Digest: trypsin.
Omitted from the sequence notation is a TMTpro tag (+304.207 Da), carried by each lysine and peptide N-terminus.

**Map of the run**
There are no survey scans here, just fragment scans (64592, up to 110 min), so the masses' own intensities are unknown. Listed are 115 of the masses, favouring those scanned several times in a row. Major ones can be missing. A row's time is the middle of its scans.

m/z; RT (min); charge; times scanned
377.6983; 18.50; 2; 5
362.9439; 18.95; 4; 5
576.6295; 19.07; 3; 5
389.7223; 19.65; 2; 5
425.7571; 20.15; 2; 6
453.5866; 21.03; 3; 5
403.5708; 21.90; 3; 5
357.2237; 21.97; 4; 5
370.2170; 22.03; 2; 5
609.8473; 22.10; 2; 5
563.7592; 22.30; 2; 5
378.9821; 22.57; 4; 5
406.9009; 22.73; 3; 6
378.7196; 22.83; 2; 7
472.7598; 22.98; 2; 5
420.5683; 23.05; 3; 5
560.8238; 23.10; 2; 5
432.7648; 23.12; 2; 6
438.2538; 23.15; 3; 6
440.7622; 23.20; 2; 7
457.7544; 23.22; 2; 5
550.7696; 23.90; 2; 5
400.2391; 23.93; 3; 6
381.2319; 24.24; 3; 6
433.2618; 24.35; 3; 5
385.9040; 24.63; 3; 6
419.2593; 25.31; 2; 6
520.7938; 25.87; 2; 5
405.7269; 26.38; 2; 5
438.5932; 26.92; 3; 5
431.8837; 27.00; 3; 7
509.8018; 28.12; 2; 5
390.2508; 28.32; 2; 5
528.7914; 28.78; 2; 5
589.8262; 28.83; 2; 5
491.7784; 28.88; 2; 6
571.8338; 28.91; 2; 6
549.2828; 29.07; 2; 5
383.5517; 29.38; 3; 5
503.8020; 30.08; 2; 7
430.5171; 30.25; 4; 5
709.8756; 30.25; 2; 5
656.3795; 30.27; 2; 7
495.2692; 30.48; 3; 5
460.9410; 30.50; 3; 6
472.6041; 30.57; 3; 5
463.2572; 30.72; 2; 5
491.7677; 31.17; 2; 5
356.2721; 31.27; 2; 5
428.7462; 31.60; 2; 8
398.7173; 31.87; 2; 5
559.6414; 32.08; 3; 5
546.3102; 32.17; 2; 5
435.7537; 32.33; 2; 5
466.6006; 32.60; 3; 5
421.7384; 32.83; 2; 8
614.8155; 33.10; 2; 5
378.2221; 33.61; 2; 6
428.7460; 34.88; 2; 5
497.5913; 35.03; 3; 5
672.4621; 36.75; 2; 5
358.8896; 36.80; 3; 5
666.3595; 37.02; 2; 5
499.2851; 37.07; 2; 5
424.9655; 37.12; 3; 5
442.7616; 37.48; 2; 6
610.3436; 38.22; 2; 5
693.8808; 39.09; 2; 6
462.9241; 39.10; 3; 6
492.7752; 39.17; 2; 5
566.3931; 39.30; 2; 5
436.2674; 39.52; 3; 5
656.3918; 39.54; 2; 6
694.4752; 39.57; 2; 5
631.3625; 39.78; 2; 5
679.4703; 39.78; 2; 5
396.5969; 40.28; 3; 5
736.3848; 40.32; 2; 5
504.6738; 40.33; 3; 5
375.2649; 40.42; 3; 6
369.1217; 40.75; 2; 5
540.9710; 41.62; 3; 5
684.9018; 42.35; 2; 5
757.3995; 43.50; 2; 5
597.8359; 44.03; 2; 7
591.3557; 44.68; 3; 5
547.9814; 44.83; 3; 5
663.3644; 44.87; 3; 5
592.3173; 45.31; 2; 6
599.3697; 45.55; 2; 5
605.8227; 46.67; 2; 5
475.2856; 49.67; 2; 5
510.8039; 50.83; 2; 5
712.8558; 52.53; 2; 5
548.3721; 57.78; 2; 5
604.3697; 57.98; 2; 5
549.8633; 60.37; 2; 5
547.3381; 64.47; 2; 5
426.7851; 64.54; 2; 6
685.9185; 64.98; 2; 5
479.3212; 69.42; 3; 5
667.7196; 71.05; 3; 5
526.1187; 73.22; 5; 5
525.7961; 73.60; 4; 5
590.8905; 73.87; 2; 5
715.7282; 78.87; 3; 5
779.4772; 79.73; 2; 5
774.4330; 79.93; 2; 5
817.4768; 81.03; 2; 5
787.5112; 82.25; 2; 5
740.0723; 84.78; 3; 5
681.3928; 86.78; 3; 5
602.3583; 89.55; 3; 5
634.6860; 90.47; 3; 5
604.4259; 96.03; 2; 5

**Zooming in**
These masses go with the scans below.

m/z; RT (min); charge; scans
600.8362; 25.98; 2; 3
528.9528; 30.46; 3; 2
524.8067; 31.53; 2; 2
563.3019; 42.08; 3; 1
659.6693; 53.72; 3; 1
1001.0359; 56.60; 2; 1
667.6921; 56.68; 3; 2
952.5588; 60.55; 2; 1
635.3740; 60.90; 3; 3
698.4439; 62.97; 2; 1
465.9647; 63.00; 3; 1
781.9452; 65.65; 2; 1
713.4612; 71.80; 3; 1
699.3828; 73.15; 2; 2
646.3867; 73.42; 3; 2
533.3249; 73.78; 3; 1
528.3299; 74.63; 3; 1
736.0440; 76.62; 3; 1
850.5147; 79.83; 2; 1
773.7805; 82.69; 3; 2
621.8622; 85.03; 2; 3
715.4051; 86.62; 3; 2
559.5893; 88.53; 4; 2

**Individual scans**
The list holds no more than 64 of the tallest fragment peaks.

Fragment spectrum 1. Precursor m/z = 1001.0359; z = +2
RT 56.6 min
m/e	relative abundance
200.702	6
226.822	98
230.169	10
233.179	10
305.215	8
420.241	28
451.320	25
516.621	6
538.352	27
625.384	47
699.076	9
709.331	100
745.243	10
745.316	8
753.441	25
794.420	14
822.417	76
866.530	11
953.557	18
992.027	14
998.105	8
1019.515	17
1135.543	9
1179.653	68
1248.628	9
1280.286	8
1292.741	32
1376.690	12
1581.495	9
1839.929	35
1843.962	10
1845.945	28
Peptide: DSSDLPESLQSSK (99%)
Explained peaks:
- 305.22: whole tag
- 420.24: b(1)
- 451.32: y(1)
- 538.35: y(2)
- 625.38: y(3)
- 709.33: b(4)
- 753.44: y(4)
- 794.42: a(5)
- 822.42: b(5)
- 866.53: y(5)
- 953.56: y(6)
- 992.03: precursor-H2O 2+
- 1135.54: b(8)
- 1179.65: y(8)
- 1248.63: b(9)
- 1292.74: y(9)
- 1376.69: b(10)

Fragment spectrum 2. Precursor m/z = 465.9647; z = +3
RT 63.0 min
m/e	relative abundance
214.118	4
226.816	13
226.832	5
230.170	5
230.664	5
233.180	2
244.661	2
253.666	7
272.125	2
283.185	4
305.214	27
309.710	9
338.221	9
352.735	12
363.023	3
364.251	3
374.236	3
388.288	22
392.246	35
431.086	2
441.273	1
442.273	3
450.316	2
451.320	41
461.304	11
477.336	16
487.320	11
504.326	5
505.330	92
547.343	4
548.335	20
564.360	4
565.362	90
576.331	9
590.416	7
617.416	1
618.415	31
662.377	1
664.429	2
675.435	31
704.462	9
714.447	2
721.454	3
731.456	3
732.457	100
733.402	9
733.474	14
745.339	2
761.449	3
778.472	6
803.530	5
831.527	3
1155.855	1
Peptide: SLLGGVNK (99%)
Explained peaks:
- 214.12: int(VN)
- 283.19: y(2) 2+
- 305.21: whole tag
- 364.25: a(1)
- 392.25: b(1)
- 451.32: y(1)
- 477.34: a(2)
- 487.32: b(2)-H2O
- 505.33: b(2)
- 548.34: y(2)-NH3
- 565.36: y(2)
- 590.42: a(3)
- 618.42: b(3)
- 664.43: y(3)
- 675.44: b(4)
- 704.46: a(5)
- 714.45: b(5)-H2O
- 721.45: y(4)
- 732.46: b(5)
- 761.45: y(5)-NH3
- 778.47: y(5)
- 803.53: a(6)
- 831.53: b(6)

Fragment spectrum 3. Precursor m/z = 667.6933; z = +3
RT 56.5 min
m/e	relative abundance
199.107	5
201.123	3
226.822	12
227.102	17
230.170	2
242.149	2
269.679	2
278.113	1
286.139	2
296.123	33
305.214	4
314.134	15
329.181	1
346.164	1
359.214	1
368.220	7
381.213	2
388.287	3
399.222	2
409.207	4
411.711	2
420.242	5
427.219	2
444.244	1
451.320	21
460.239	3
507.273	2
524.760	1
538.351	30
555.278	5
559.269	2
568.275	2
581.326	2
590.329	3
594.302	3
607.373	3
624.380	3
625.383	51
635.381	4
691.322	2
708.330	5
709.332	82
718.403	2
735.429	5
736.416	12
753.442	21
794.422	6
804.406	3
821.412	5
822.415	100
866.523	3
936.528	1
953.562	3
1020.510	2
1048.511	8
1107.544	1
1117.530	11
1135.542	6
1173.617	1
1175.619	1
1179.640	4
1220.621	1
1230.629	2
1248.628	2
The same neutral mass as scan 1, at another charge and at about the same time. Shared peaks include scan 1's b(8), b(9), y(1), y(2), y(3), y(4), y(5) and y(6).
Peptide: DSSDLPESLQSSK (99%)
Explained peaks:
- 199.11: int(PE-CO)
- 201.12: int(SL)
- 227.10: int(PE)
- 242.15: int(LQ)
- 269.68: y(2) 2+
- 296.12: int(PES-H2O)
- 305.21: whole tag
- 314.13: int(PES)
- 329.18: int(SLQ)
- 368.22: y(4)-H2O 2+
- 420.24: b(1)
- 427.22: int(LPES)
- 451.32: y(1)
- 507.27: b(2)
- 538.35: y(2)
- 555.28: int(PESLQ)
- 581.33: y(8)-H2O 2+
- 590.33: y(8) 2+
- 594.30: b(3)
- 607.37: y(3)-H2O
- 625.38: y(3)
- 691.32: b(4)-H2O
- 709.33: b(4)
- 735.43: y(4)-H2O
- 736.42: y(4)-NH3
- 753.44: y(4)
- 794.42: a(5)
- 804.41: b(5)-H2O
- 822.42: b(5)
- 866.52: y(5)
- 936.53: y(6)-NH3
- 953.56: y(6)
- 1020.51: a(7)
- 1048.51: b(7)
- 1107.54: a(8)
- 1117.53: b(8)-H2O
- 1135.54: b(8)
- 1248.63: b(9)

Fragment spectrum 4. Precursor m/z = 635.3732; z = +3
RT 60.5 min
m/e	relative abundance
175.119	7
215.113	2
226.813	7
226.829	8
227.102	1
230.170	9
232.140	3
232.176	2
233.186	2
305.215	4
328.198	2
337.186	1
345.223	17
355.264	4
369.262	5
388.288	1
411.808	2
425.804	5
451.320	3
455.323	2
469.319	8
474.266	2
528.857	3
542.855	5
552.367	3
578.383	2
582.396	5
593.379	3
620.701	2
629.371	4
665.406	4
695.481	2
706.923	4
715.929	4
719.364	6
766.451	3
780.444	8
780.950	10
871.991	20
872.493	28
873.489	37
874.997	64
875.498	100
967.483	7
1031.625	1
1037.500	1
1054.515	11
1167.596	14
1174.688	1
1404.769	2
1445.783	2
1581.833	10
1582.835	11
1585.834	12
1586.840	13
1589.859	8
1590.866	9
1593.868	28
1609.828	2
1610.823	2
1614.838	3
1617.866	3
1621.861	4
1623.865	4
Peptide: KLSFTGSTEIGR (99%)
Explained peaks:
- 175.12: y(1)
- 215.11: y(2)-NH3
- 232.14: y(2)
- 305.22: whole tag
- 328.20: y(3)-NH3
- 345.22: y(3)
- 369.26: b(1) 2+
- 425.80: b(2) 2+
- 469.32: b(3) 2+
- 474.27: y(4)
- 542.86: b(4) 2+
- 593.38: b(5) 2+
- 629.37: precursor-H2O 3+
- 665.41: b(7) 2+
- 706.92: b(8)-H2O 2+
- 715.93: b(8) 2+
- 719.36: y(7)
- 780.44: b(9) 2+
- 780.95: b(9) 2+ M+1
- 967.48: y(9)
- 1037.50: y(10)-NH3
- 1054.52: y(10)
- 1167.60: y(11)

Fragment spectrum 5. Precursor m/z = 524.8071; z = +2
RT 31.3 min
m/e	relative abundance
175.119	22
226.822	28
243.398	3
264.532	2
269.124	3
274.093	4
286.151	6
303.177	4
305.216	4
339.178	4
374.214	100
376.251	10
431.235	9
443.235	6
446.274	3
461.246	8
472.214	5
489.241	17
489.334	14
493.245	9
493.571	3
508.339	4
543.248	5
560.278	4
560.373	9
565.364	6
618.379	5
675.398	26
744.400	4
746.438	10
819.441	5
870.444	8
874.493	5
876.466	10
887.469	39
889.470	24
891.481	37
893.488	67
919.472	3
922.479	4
Peptide: AIADAQR (55%); or AIADQAR (20%)
Explained peaks under the best match:
- 175.12: y(1)
- 286.15: y(2)-NH3
- 303.18: y(2)
- 305.22: whole tag
- 374.21: y(3)
- 376.25: b(1)
- 472.21: y(4)-NH3
- 489.24: y(4)
- 489.33: b(2)
- 543.25: y(5)-NH3
- 560.28: y(5)
- 560.37: b(3)
- 675.40: b(4)
- 746.44: b(5)
- 874.49: b(6)

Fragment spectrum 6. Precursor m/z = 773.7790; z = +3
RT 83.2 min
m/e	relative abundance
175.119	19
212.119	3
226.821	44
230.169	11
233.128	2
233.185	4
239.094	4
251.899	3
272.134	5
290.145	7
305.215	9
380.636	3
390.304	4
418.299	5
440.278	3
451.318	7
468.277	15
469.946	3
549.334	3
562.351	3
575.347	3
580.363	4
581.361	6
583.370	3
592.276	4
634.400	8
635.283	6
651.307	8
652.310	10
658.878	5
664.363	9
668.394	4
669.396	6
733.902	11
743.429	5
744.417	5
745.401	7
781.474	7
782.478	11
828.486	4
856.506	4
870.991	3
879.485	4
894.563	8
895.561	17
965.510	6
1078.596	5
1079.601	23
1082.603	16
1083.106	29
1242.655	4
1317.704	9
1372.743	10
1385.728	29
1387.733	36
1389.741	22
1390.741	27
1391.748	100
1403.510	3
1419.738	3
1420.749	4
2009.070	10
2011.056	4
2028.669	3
Peptide: IMDYGKFLYEK (90%)
Explained peaks:
- 305.22: whole tag
- 390.30: a(1)
- 418.30: b(1)
- 451.32: y(1)
- 549.33: b(2)
- 562.35: y(2)-H2O
- 580.36: y(2)
- 658.88: b(6) 2+
- 664.36: b(3)
- 743.43: y(3)
- 828.49: y(8) 2+
- 856.51: y(4)
Likely co-fragmented peptide: YLSLLPYTDR (2+, m/z 772.94): y(1) 175.12, y(2) 290.15, b(2) 581.36, y(5) 651.31, b(3) 668.39, b(4) 781.47, b(5) 894.56

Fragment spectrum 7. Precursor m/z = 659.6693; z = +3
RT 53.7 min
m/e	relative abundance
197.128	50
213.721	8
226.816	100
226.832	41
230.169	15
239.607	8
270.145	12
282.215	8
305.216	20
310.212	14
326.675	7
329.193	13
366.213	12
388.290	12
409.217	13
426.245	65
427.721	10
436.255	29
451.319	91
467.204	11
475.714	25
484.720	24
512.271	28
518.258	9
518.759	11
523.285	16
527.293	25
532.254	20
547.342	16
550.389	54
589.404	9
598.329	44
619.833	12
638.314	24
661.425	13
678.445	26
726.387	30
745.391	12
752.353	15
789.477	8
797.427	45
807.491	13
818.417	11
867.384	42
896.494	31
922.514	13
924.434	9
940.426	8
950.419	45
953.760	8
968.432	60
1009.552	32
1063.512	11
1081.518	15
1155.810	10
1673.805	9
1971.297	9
Peptide: MSDNDTIVAQATPPGR (99%)
Explained peaks:
- 270.15: int(ATP)
- 305.22: whole tag
- 329.19: y(3)
- 409.22: y(4)-NH3
- 426.25: y(4)
- 436.26: b(1)
- 523.29: b(2)
- 527.29: y(5)
- 598.33: y(6)
- 638.31: b(3)
- 726.39: y(7)
- 752.35: b(4)
- 797.43: y(8)
- 867.38: b(5)
- 896.49: y(9)
- 950.42: b(6)-H2O
- 968.43: b(6)
- 1063.51: b(7)-H2O
- 1081.52: b(7)

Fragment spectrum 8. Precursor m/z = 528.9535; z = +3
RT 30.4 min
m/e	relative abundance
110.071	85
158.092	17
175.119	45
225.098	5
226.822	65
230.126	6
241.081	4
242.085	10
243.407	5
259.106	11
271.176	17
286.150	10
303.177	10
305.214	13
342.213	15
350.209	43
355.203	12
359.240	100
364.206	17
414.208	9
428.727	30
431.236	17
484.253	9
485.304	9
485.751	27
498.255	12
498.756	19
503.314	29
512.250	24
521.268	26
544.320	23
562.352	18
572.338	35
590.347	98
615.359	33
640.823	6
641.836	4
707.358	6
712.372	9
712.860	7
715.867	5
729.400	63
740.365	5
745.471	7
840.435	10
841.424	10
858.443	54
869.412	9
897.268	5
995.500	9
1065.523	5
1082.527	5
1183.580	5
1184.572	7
Peptide: PTSHENALQQR (99%)
Explained peaks:
- 110.07: Imm-H
- 158.09: y(1)-NH3
- 175.12: y(1)
- 225.10: int(SH)
- 286.15: y(2)-NH3
- 303.18: y(2)
- 305.21: whole tag
- 355.20: b(4)-H2O 2+
- 364.21: b(4) 2+
- 414.21: y(3)-NH3
- 428.73: b(5) 2+
- 431.24: y(3)
- 485.30: b(2)-H2O
- 485.75: b(6) 2+
- 498.26: y(8) 2+
- 503.31: b(2)
- 521.27: b(7) 2+
- 544.32: y(4)
- 562.35: a(3)
- 572.34: b(3)-H2O
- 590.35: b(3)
- 615.36: y(5)
- 641.84: b(9) 2+
- 712.37: y(6)-NH3
- 729.40: y(6)
- 840.44: y(7)-H2O
- 841.42: y(7)-NH3
- 858.44: y(7)
- 995.50: y(8)
- 1082.53: y(9)
- 1183.58: y(10)

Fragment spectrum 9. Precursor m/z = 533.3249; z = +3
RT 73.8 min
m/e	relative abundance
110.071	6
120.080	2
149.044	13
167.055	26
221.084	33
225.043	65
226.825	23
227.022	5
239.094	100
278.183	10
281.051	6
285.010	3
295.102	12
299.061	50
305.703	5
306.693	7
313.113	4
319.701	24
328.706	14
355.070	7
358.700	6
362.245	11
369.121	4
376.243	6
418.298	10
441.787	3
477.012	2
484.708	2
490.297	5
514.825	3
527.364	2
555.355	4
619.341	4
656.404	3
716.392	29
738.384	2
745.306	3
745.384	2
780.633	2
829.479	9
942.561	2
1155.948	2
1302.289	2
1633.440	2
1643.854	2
Peptide: LHTLLPELTTR (99%)
Explained peaks:
- 110.07: Imm-H
- 278.18: b(2) 2+
- 319.70: b(3)-H2O 2+
- 328.71: b(3) 2+
- 358.70: y(6) 2+
- 376.24: b(4)-H2O 2+
- 418.30: b(1)
- 441.79: b(5) 2+
- 490.30: y(4)
- 527.36: a(2)
- 555.36: b(2)
- 619.34: y(5)
- 656.40: b(3)
- 716.39: y(6)
- 829.48: y(7)
- 942.56: y(8)

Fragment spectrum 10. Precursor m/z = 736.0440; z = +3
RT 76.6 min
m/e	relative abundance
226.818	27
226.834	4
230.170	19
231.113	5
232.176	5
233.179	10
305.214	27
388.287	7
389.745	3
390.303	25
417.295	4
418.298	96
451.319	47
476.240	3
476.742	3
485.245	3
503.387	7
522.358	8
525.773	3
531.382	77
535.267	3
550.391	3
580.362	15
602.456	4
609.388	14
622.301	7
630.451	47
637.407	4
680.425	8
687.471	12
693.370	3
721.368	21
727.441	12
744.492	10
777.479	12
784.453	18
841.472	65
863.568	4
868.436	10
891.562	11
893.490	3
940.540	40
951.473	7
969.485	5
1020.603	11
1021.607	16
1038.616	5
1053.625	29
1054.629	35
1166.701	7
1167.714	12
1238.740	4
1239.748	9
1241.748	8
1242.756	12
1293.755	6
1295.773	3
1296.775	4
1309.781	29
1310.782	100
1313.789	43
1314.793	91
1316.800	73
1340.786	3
Peptide: DDSVFTVMDDPASAK (90%)
Explained peaks:
- 305.21: whole tag
- 451.32: y(1)
- 522.36: y(2)
- 535.27: b(2)
- 609.39: y(3)
- 622.30: b(3)
- 680.43: y(4)
- 693.37: a(4)
- 721.37: b(4)
- 777.48: y(5)
- 868.44: b(5)
- 951.47: b(6)-H2O
- 969.49: b(6)

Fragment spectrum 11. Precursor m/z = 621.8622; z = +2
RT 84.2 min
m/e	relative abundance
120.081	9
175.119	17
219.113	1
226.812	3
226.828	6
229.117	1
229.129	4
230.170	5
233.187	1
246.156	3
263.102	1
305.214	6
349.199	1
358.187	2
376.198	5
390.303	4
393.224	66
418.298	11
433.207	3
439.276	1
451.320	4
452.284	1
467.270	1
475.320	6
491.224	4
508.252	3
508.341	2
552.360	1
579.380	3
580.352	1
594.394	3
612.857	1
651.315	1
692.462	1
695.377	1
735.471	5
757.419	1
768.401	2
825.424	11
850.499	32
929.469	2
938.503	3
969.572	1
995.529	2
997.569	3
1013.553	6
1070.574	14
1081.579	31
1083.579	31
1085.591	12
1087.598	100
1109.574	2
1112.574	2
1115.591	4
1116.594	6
Peptide: LGFIDFAR (99%)
Explained peaks:
- 120.08: Imm-F
- 175.12: y(1)
- 219.11: int(FA)
- 229.12: int(ID)
- 229.13: y(2)-NH3
- 246.16: y(2)
- 263.10: int(DF)
- 305.21: whole tag
- 376.20: y(3)-NH3
- 390.30: a(1)
- 393.22: y(3)
- 418.30: b(1)
- 433.21: int(GFID)
- 475.32: b(2)
- 491.22: y(4)-NH3
- 508.25: y(4)
- 594.39: a(3)
- 612.86: precursor-H2O 2+
- 735.47: b(4)
- 768.40: y(6)
- 825.42: y(7)
- 850.50: b(5)
- 969.57: a(6)
- 997.57: b(6)

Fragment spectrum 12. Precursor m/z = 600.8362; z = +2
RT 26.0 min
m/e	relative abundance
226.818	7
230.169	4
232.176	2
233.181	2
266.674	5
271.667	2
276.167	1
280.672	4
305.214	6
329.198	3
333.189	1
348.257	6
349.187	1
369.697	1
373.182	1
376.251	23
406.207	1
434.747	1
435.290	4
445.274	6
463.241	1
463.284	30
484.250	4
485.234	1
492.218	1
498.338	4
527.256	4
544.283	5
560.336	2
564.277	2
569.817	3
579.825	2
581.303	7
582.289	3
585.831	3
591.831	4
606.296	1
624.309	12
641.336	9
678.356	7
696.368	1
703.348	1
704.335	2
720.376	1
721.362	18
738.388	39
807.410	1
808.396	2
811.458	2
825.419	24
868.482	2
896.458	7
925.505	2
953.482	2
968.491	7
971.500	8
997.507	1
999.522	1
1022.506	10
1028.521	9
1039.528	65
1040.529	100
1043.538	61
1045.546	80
Peptide: ASPPPGGGTR (99%)
Explained peaks:
- 276.17: y(2)
- 305.21: whole tag
- 333.19: y(3)
- 348.26: a(1)
- 349.19: int(PPPG)
- 369.70: y(8) 2+
- 373.18: y(4)-NH3
- 376.25: b(1)
- 406.21: int(PPPGG)
- 435.29: a(2)
- 445.27: b(2)-H2O
- 463.28: b(2)
- 527.26: y(6)-NH3
- 544.28: y(6)
- 560.34: b(3)
- 591.83: precursor-H2O 2+
- 624.31: y(7)-NH3
- 641.34: y(7)
- 720.38: y(8)-H2O
- 721.36: y(8)-NH3
- 738.39: y(8)
- 807.41: y(9)-H2O
- 808.40: y(9)-NH3
- 811.46: b(6)
- 825.42: y(9)
- 868.48: b(7)
- 925.51: b(8)

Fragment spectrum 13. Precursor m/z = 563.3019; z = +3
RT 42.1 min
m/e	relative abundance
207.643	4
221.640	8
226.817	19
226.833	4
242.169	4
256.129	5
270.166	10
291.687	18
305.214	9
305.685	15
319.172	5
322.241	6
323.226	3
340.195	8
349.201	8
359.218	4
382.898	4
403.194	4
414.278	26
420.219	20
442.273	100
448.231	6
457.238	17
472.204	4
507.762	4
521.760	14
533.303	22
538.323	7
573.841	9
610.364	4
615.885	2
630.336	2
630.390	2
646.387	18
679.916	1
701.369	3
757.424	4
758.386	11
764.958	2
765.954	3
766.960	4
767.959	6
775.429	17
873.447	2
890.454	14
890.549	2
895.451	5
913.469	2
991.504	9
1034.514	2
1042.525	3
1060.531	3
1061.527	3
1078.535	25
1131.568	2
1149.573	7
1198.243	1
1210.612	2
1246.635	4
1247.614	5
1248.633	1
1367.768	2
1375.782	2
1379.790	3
Peptide: HPASTDELITGSR (99%)
Explained peaks:
- 221.64: b(1) 2+
- 256.13: int(PAS)
- 270.17: b(2) 2+
- 305.21: whole tag
- 305.69: b(3) 2+
- 319.17: y(3)
- 340.20: b(4)-H2O 2+
- 349.20: b(4) 2+
- 403.19: y(4)-NH3
- 414.28: a(1)
- 420.22: y(4)
- 442.27: b(1)
- 448.23: b(6)-H2O 2+
- 457.24: b(6) 2+
- 472.20: int(PASTD)
- 521.76: b(7) 2+
- 533.30: y(5)
- 610.36: b(3)
- 646.39: y(6)
- 757.42: y(7)-H2O
- 775.43: y(7)
- 890.45: y(8)
- 895.45: b(6)-H2O
- 913.47: b(6)
- 991.50: y(9)
- 1060.53: y(10)-H2O
- 1061.53: y(10)-H2O M+1
- 1078.54: y(10)
- 1131.57: y(11)-H2O
- 1149.57: y(11)
- 1246.64: y(12)

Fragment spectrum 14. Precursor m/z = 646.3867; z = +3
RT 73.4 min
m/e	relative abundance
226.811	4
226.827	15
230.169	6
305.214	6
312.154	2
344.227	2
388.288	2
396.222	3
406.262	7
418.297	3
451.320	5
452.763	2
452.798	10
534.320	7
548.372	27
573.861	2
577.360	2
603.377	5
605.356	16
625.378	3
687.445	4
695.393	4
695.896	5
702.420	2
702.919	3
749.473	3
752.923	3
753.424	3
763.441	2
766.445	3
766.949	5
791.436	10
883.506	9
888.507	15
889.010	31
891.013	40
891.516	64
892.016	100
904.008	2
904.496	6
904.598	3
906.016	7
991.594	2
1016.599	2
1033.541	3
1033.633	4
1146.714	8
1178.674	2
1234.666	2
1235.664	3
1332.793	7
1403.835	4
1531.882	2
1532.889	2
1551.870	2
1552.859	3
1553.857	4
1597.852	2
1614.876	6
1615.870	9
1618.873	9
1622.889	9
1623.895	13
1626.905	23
Peptide: TQAWLESLRPK (99%)
Explained peaks:
- 305.21: whole tag
- 344.23: y(3)-NH3 2+
- 406.26: b(1)
- 451.32: y(1)
- 452.80: y(5) 2+
- 534.32: b(2)
- 548.37: y(2)
- 573.86: y(7) 2+
- 577.36: a(3)
- 605.36: b(3)
- 687.45: y(3)-NH3
- 695.39: b(9) 2+
- 695.90: b(9) 2+ M+1
- 702.42: y(9) 2+
- 702.92: y(9) 2+ M+1
- 763.44: a(4)
- 766.45: y(10) 2+
- 766.95: y(10) 2+ M+1
- 791.44: b(4)
- 1016.60: y(6)-NH3
- 1033.63: y(6)
- 1146.71: y(7)
- 1332.79: y(8)
- 1403.84: y(9)
- 1531.88: y(10)
- 1532.89: y(10) M+1

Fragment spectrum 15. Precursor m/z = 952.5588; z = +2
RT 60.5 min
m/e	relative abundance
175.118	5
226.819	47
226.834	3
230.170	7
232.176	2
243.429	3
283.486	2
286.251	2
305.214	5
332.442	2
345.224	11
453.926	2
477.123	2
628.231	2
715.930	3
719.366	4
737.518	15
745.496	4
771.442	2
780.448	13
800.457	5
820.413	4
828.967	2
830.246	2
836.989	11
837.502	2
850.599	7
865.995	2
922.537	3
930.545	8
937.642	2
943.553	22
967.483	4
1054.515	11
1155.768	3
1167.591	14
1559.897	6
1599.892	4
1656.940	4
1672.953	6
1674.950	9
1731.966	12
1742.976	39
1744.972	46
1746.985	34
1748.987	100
The same neutral mass as scan 4, in a different charge state and at about the same time. Recurring here: scan 4's b(8) 2+, b(9) 2+, y(1), y(3), y(7), y(9), y(10) and y(11).
Peptide: KLSFTGSTEIGR (99%)
Explained peaks:
- 175.12: y(1)
- 305.21: whole tag
- 345.22: y(3)
- 715.93: b(8) 2+
- 719.37: y(7)
- 737.52: b(1)
- 771.44: b(9)-H2O 2+
- 780.45: b(9) 2+
- 820.41: y(8)
- 836.99: b(10) 2+
- 850.60: b(2)
- 943.55: precursor-H2O 2+
- 967.48: y(9)
- 1054.52: y(10)
- 1167.59: y(11)
- 1559.90: b(9)

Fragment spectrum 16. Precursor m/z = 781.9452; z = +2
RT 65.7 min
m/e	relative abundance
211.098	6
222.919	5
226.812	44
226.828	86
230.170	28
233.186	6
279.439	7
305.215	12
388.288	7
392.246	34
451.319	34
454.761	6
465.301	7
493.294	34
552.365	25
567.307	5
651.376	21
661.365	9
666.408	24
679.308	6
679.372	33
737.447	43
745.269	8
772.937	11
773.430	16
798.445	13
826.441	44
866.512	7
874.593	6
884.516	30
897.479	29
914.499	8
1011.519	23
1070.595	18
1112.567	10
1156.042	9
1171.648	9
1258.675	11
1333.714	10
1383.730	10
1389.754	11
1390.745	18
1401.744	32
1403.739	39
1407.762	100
Peptide: NLM(+15.99)FANTK (99%)
Explained peaks:
- 305.22: whole tag
- 451.32: y(1)
- 552.37: y(2)
- 651.38: a(3)
- 661.37: b(3)-H2O
- 666.41: y(3)
- 679.37: b(3)
- 737.45: y(4)
- 772.94: precursor-H2O 2+
- 773.43: precursor-NH3 2+
- 798.45: a(4)
- 826.44: b(4)
- 866.51: y(5)-H2O
- 884.52: y(5)
- 897.48: b(5)
- 1011.52: b(6)
- 1112.57: b(7)

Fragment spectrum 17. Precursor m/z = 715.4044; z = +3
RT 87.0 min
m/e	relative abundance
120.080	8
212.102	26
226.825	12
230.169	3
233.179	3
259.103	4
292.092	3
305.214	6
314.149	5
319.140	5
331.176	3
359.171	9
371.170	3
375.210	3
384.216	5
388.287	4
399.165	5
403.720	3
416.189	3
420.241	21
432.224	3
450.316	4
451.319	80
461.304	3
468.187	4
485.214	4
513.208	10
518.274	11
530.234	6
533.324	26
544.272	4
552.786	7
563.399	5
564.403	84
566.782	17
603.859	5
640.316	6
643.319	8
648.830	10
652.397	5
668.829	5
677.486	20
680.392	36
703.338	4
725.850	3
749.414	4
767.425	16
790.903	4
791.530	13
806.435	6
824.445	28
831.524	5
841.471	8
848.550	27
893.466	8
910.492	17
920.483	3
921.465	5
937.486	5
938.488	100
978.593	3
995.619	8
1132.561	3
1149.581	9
Peptide: DLFSGNPNFGNLLK (99%)
Explained peaks:
- 120.08: Imm-F
- 212.10: int(NP)
- 259.10: int(SGN)
- 305.21: whole tag
- 319.14: int(NFG)
- 359.17: int(PNF)
- 416.19: int(PNFG)
- 420.24: b(1)
- 432.22: int(FGNL)
- 451.32: y(1)
- 530.23: int(PNFGN)
- 533.32: b(2)
- 564.40: y(2)
- 603.86: y(8) 2+
- 643.32: int(PNFGNL)
- 652.40: a(3)
- 677.49: y(3)
- 680.39: b(3)
- 749.41: b(4)-H2O
- 767.43: b(4)
- 791.53: y(4)
- 806.44: y(12) 2+
- 824.45: b(5)
- 831.52: y(5)-NH3
- 848.55: y(5)
- 910.49: a(6)
- 920.48: b(6)-H2O
- 921.47: b(6)-NH3
- 938.49: b(6)
- 978.59: y(6)-NH3
- 995.62: y(6)
- 1132.56: b(8)-NH3
- 1149.58: b(8)

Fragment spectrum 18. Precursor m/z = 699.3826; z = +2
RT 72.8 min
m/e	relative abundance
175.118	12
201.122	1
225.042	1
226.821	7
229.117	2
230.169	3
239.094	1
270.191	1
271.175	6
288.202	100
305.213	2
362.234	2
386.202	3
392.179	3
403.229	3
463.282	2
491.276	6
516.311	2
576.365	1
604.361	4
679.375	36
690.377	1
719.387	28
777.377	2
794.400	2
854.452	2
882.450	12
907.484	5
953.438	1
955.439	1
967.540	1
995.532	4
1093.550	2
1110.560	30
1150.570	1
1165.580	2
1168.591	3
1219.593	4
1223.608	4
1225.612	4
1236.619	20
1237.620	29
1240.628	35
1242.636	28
Peptide: GELDYLDLR (50%); or GELDYIDLR (50%)
Explained peaks under the best match:
- 175.12: y(1)
- 201.12: int(LD-CO)
- 229.12: int(LD)
- 270.19: y(2)-H2O
- 271.18: y(2)-NH3
- 288.20: y(2)
- 305.21: whole tag
- 362.23: b(1)
- 386.20: y(3)-NH3
- 392.18: int(LDY)
- 403.23: y(3)
- 463.28: a(2)
- 491.28: b(2)
- 516.31: y(4)
- 576.37: a(3)
- 604.36: b(3)
- 679.38: y(5)
- 690.38: precursor-H2O 2+
- 719.39: b(4)
- 777.38: y(6)-NH3
- 794.40: y(6)
- 854.45: a(5)
- 882.45: b(5)
- 907.48: y(7)
- 967.54: a(6)
- 995.53: b(6)
- 1110.56: b(7)

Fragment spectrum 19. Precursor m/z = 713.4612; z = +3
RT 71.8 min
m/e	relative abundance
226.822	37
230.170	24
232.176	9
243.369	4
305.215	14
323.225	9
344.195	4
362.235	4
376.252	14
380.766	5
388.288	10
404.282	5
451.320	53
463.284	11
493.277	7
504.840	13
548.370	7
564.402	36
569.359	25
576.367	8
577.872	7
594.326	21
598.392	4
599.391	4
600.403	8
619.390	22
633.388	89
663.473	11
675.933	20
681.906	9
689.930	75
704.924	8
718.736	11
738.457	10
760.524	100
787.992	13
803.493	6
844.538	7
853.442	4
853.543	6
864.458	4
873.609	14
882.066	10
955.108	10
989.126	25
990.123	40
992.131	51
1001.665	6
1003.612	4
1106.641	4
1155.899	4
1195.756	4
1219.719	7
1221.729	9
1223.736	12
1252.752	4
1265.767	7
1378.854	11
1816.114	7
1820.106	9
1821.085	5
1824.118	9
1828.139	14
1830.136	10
Peptide: ASIKEQLPVLK (99%)
Explained peaks:
- 305.22: whole tag
- 376.25: b(1)
- 380.77: y(4) 2+
- 451.32: y(1)
- 463.28: b(2)
- 504.84: b(4) 2+
- 548.37: a(3)
- 564.40: y(2)
- 569.36: b(5) 2+
- 576.37: b(3)
- 633.39: b(6) 2+
- 663.47: y(3)
- 689.93: b(7) 2+
- 738.46: b(8) 2+
- 760.52: y(4)
- 787.99: b(9) 2+
- 803.49: int(IKEQ)
- 844.54: b(10) 2+
- 873.61: y(5)
- 882.07: y(10) 2+
- 1001.67: y(6)
- 1265.77: b(6)
- 1378.85: b(7)

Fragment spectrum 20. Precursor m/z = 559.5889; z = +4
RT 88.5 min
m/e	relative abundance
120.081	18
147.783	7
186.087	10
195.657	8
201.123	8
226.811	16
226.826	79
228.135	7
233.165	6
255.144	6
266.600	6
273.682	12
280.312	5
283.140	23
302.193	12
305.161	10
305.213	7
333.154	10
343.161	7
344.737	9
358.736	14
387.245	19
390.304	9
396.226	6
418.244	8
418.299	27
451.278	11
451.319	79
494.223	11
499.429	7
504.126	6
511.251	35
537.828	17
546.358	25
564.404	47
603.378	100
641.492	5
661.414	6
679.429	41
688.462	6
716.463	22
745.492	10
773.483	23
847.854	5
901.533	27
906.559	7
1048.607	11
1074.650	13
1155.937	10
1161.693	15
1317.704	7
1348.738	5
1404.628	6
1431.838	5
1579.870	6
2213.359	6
Peptide: IQGIGAGFIPANLDLK (99%)
Explained peaks:
- 120.08: Imm-F
- 186.09: int(QG)
- 228.14: int(NL)
- 283.14: int(PAN)
- 305.21: whole tag
- 333.15: int(GAGF)
- 343.16: int(NLD)
- 390.30: a(1)
- 396.23: int(IPAN)
- 418.30: b(1)
- 451.32: y(1)
- 511.25: int(PANLD)
- 537.83: y(7) 2+
- 546.36: b(2)
- 564.40: y(2)
- 603.38: b(3)
- 661.41: y(3)-H2O
- 679.43: y(3)
- 716.46: b(4)
- 745.49: a(5)
- 773.48: b(5)
- 906.56: y(5)
- 1048.61: b(8)
- 1074.65: y(7)
- 1161.69: b(9)

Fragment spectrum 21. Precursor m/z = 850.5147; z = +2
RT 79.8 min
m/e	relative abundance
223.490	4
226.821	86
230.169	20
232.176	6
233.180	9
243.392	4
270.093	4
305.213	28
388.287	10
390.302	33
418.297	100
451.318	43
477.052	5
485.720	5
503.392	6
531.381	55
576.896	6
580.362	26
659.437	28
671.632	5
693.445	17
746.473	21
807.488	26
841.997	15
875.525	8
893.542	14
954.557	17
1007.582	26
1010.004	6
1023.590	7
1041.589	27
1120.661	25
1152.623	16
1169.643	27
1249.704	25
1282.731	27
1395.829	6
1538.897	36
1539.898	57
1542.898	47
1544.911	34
Peptide: IIQSFNLEK (99%)
Explained peaks:
- 305.21: whole tag
- 390.30: a(1)
- 418.30: b(1)
- 451.32: y(1)
- 503.39: a(2)
- 531.38: b(2)
- 580.36: y(2)
- 659.44: b(3)
- 693.45: y(3)
- 746.47: b(4)
- 807.49: y(4)
- 842.00: precursor-NH3 2+
- 875.53: b(5)-H2O
- 893.54: b(5)
- 954.56: y(5)
- 1007.58: b(6)
- 1041.59: y(6)
- 1120.66: b(7)
- 1152.62: y(7)-NH3
- 1169.64: y(7)
- 1249.70: b(8)
- 1282.73: y(8)

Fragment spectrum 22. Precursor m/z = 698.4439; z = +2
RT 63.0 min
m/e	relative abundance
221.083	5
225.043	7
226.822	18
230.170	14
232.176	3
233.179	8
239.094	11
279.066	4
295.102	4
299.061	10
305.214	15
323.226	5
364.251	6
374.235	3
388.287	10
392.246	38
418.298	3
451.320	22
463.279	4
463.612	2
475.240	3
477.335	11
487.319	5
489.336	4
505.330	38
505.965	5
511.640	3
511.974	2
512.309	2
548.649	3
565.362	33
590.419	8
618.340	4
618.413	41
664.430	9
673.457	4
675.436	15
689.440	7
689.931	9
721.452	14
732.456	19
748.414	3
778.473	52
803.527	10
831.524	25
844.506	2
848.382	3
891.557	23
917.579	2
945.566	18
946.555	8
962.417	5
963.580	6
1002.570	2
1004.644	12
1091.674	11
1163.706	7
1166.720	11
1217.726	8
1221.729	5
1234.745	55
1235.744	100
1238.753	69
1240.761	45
The same neutral mass as scan 2, at another charge and at about the same time. Shared peaks include scan 2's b(4), b(5), b(6), y(1), y(2), y(3), y(4) and y(5).
Peptide: SLLGGVNK (99%)
Explained peaks:
- 305.21: whole tag
- 364.25: a(1)
- 392.25: b(1)
- 451.32: y(1)
- 477.34: a(2)
- 487.32: b(2)-H2O
- 505.33: b(2)
- 565.36: y(2)
- 590.42: a(3)
- 618.41: b(3)
- 664.43: y(3)
- 675.44: b(4)
- 689.44: precursor-H2O 2+
- 689.93: precursor-NH3 2+
- 721.45: y(4)
- 732.46: b(5)
- 778.47: y(5)
- 803.53: a(6)
- 831.52: b(6)
- 891.56: y(6)
- 945.57: b(7)
- 1004.64: y(7)

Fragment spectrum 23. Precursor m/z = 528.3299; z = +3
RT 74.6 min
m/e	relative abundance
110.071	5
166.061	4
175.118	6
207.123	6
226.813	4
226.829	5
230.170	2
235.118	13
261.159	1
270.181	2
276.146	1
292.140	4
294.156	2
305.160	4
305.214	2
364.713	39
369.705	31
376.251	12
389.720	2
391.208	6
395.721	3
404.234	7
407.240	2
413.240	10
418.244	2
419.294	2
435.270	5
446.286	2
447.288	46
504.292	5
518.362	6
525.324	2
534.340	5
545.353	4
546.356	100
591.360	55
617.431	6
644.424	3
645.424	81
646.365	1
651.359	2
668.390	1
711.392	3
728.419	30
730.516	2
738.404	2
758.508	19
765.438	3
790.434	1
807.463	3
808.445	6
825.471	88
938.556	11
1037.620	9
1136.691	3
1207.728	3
Peptide: AAVVLPHGVLFR (99%)
Explained peaks:
- 110.07: Imm-H
- 175.12: y(1)
- 207.12: int(PH-CO)
- 235.12: int(PH)
- 261.16: int(LF)
- 270.18: int(AVV)
- 292.14: int(PHG)
- 294.16: int(HGV)
- 305.16: y(2)-NH3
- 305.21: whole tag
- 364.71: y(6) 2+
- 376.25: b(1)
- 391.21: int(PHGV)
- 407.24: int(HGVL)
- 413.24: y(7) 2+
- 418.24: y(3)-NH3
- 419.29: a(2)
- 435.27: y(3)
- 447.29: b(2)
- 504.29: int(PHGVL)
- 518.36: a(3)
- 525.32: b(8) 2+
- 534.34: y(4)
- 546.36: b(3)
- 591.36: y(5)
- 617.43: a(4)
- 645.42: b(4)
- 651.36: int(PHGVLF)
- 711.39: y(6)-NH3
- 728.42: y(6)
- 730.52: a(5)
- 758.51: b(5)
- 808.45: y(7)-NH3
- 825.47: y(7)
- 938.56: y(8)
- 1037.62: y(9)
- 1136.69: y(10)
- 1207.73: y(11)

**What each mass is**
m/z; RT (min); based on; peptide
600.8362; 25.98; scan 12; ASPPPGGGTR
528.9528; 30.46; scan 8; PTSHENALQQR
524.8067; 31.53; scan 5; AIADAQR (uncertain)
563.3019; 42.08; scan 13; HPASTDELITGSR
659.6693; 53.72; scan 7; MSDNDTIVAQATPPGR
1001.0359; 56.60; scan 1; DSSDLPESLQSSK
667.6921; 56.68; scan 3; DSSDLPESLQSSK
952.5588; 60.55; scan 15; KLSFTGSTEIGR
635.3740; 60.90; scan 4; KLSFTGSTEIGR
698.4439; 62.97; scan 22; SLLGGVNK
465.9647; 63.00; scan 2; SLLGGVNK
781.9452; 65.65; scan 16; NLM(+15.99)FANTK
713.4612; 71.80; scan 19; ASIKEQLPVLK
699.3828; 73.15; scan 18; GELDYLDLR (I or L uncertain)
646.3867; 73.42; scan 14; TQAWLESLRPK
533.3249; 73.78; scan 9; LHTLLPELTTR
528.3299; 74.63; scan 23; AAVVLPHGVLFR
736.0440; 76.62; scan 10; DDSVFTVMDDPASAK
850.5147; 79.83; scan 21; IIQSFNLEK
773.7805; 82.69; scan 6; IMDYGKFLYEK
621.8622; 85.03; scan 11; LGFIDFAR
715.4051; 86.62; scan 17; DLFSGNPNFGNLLK
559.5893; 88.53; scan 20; IQGIGAGFIPANLDLK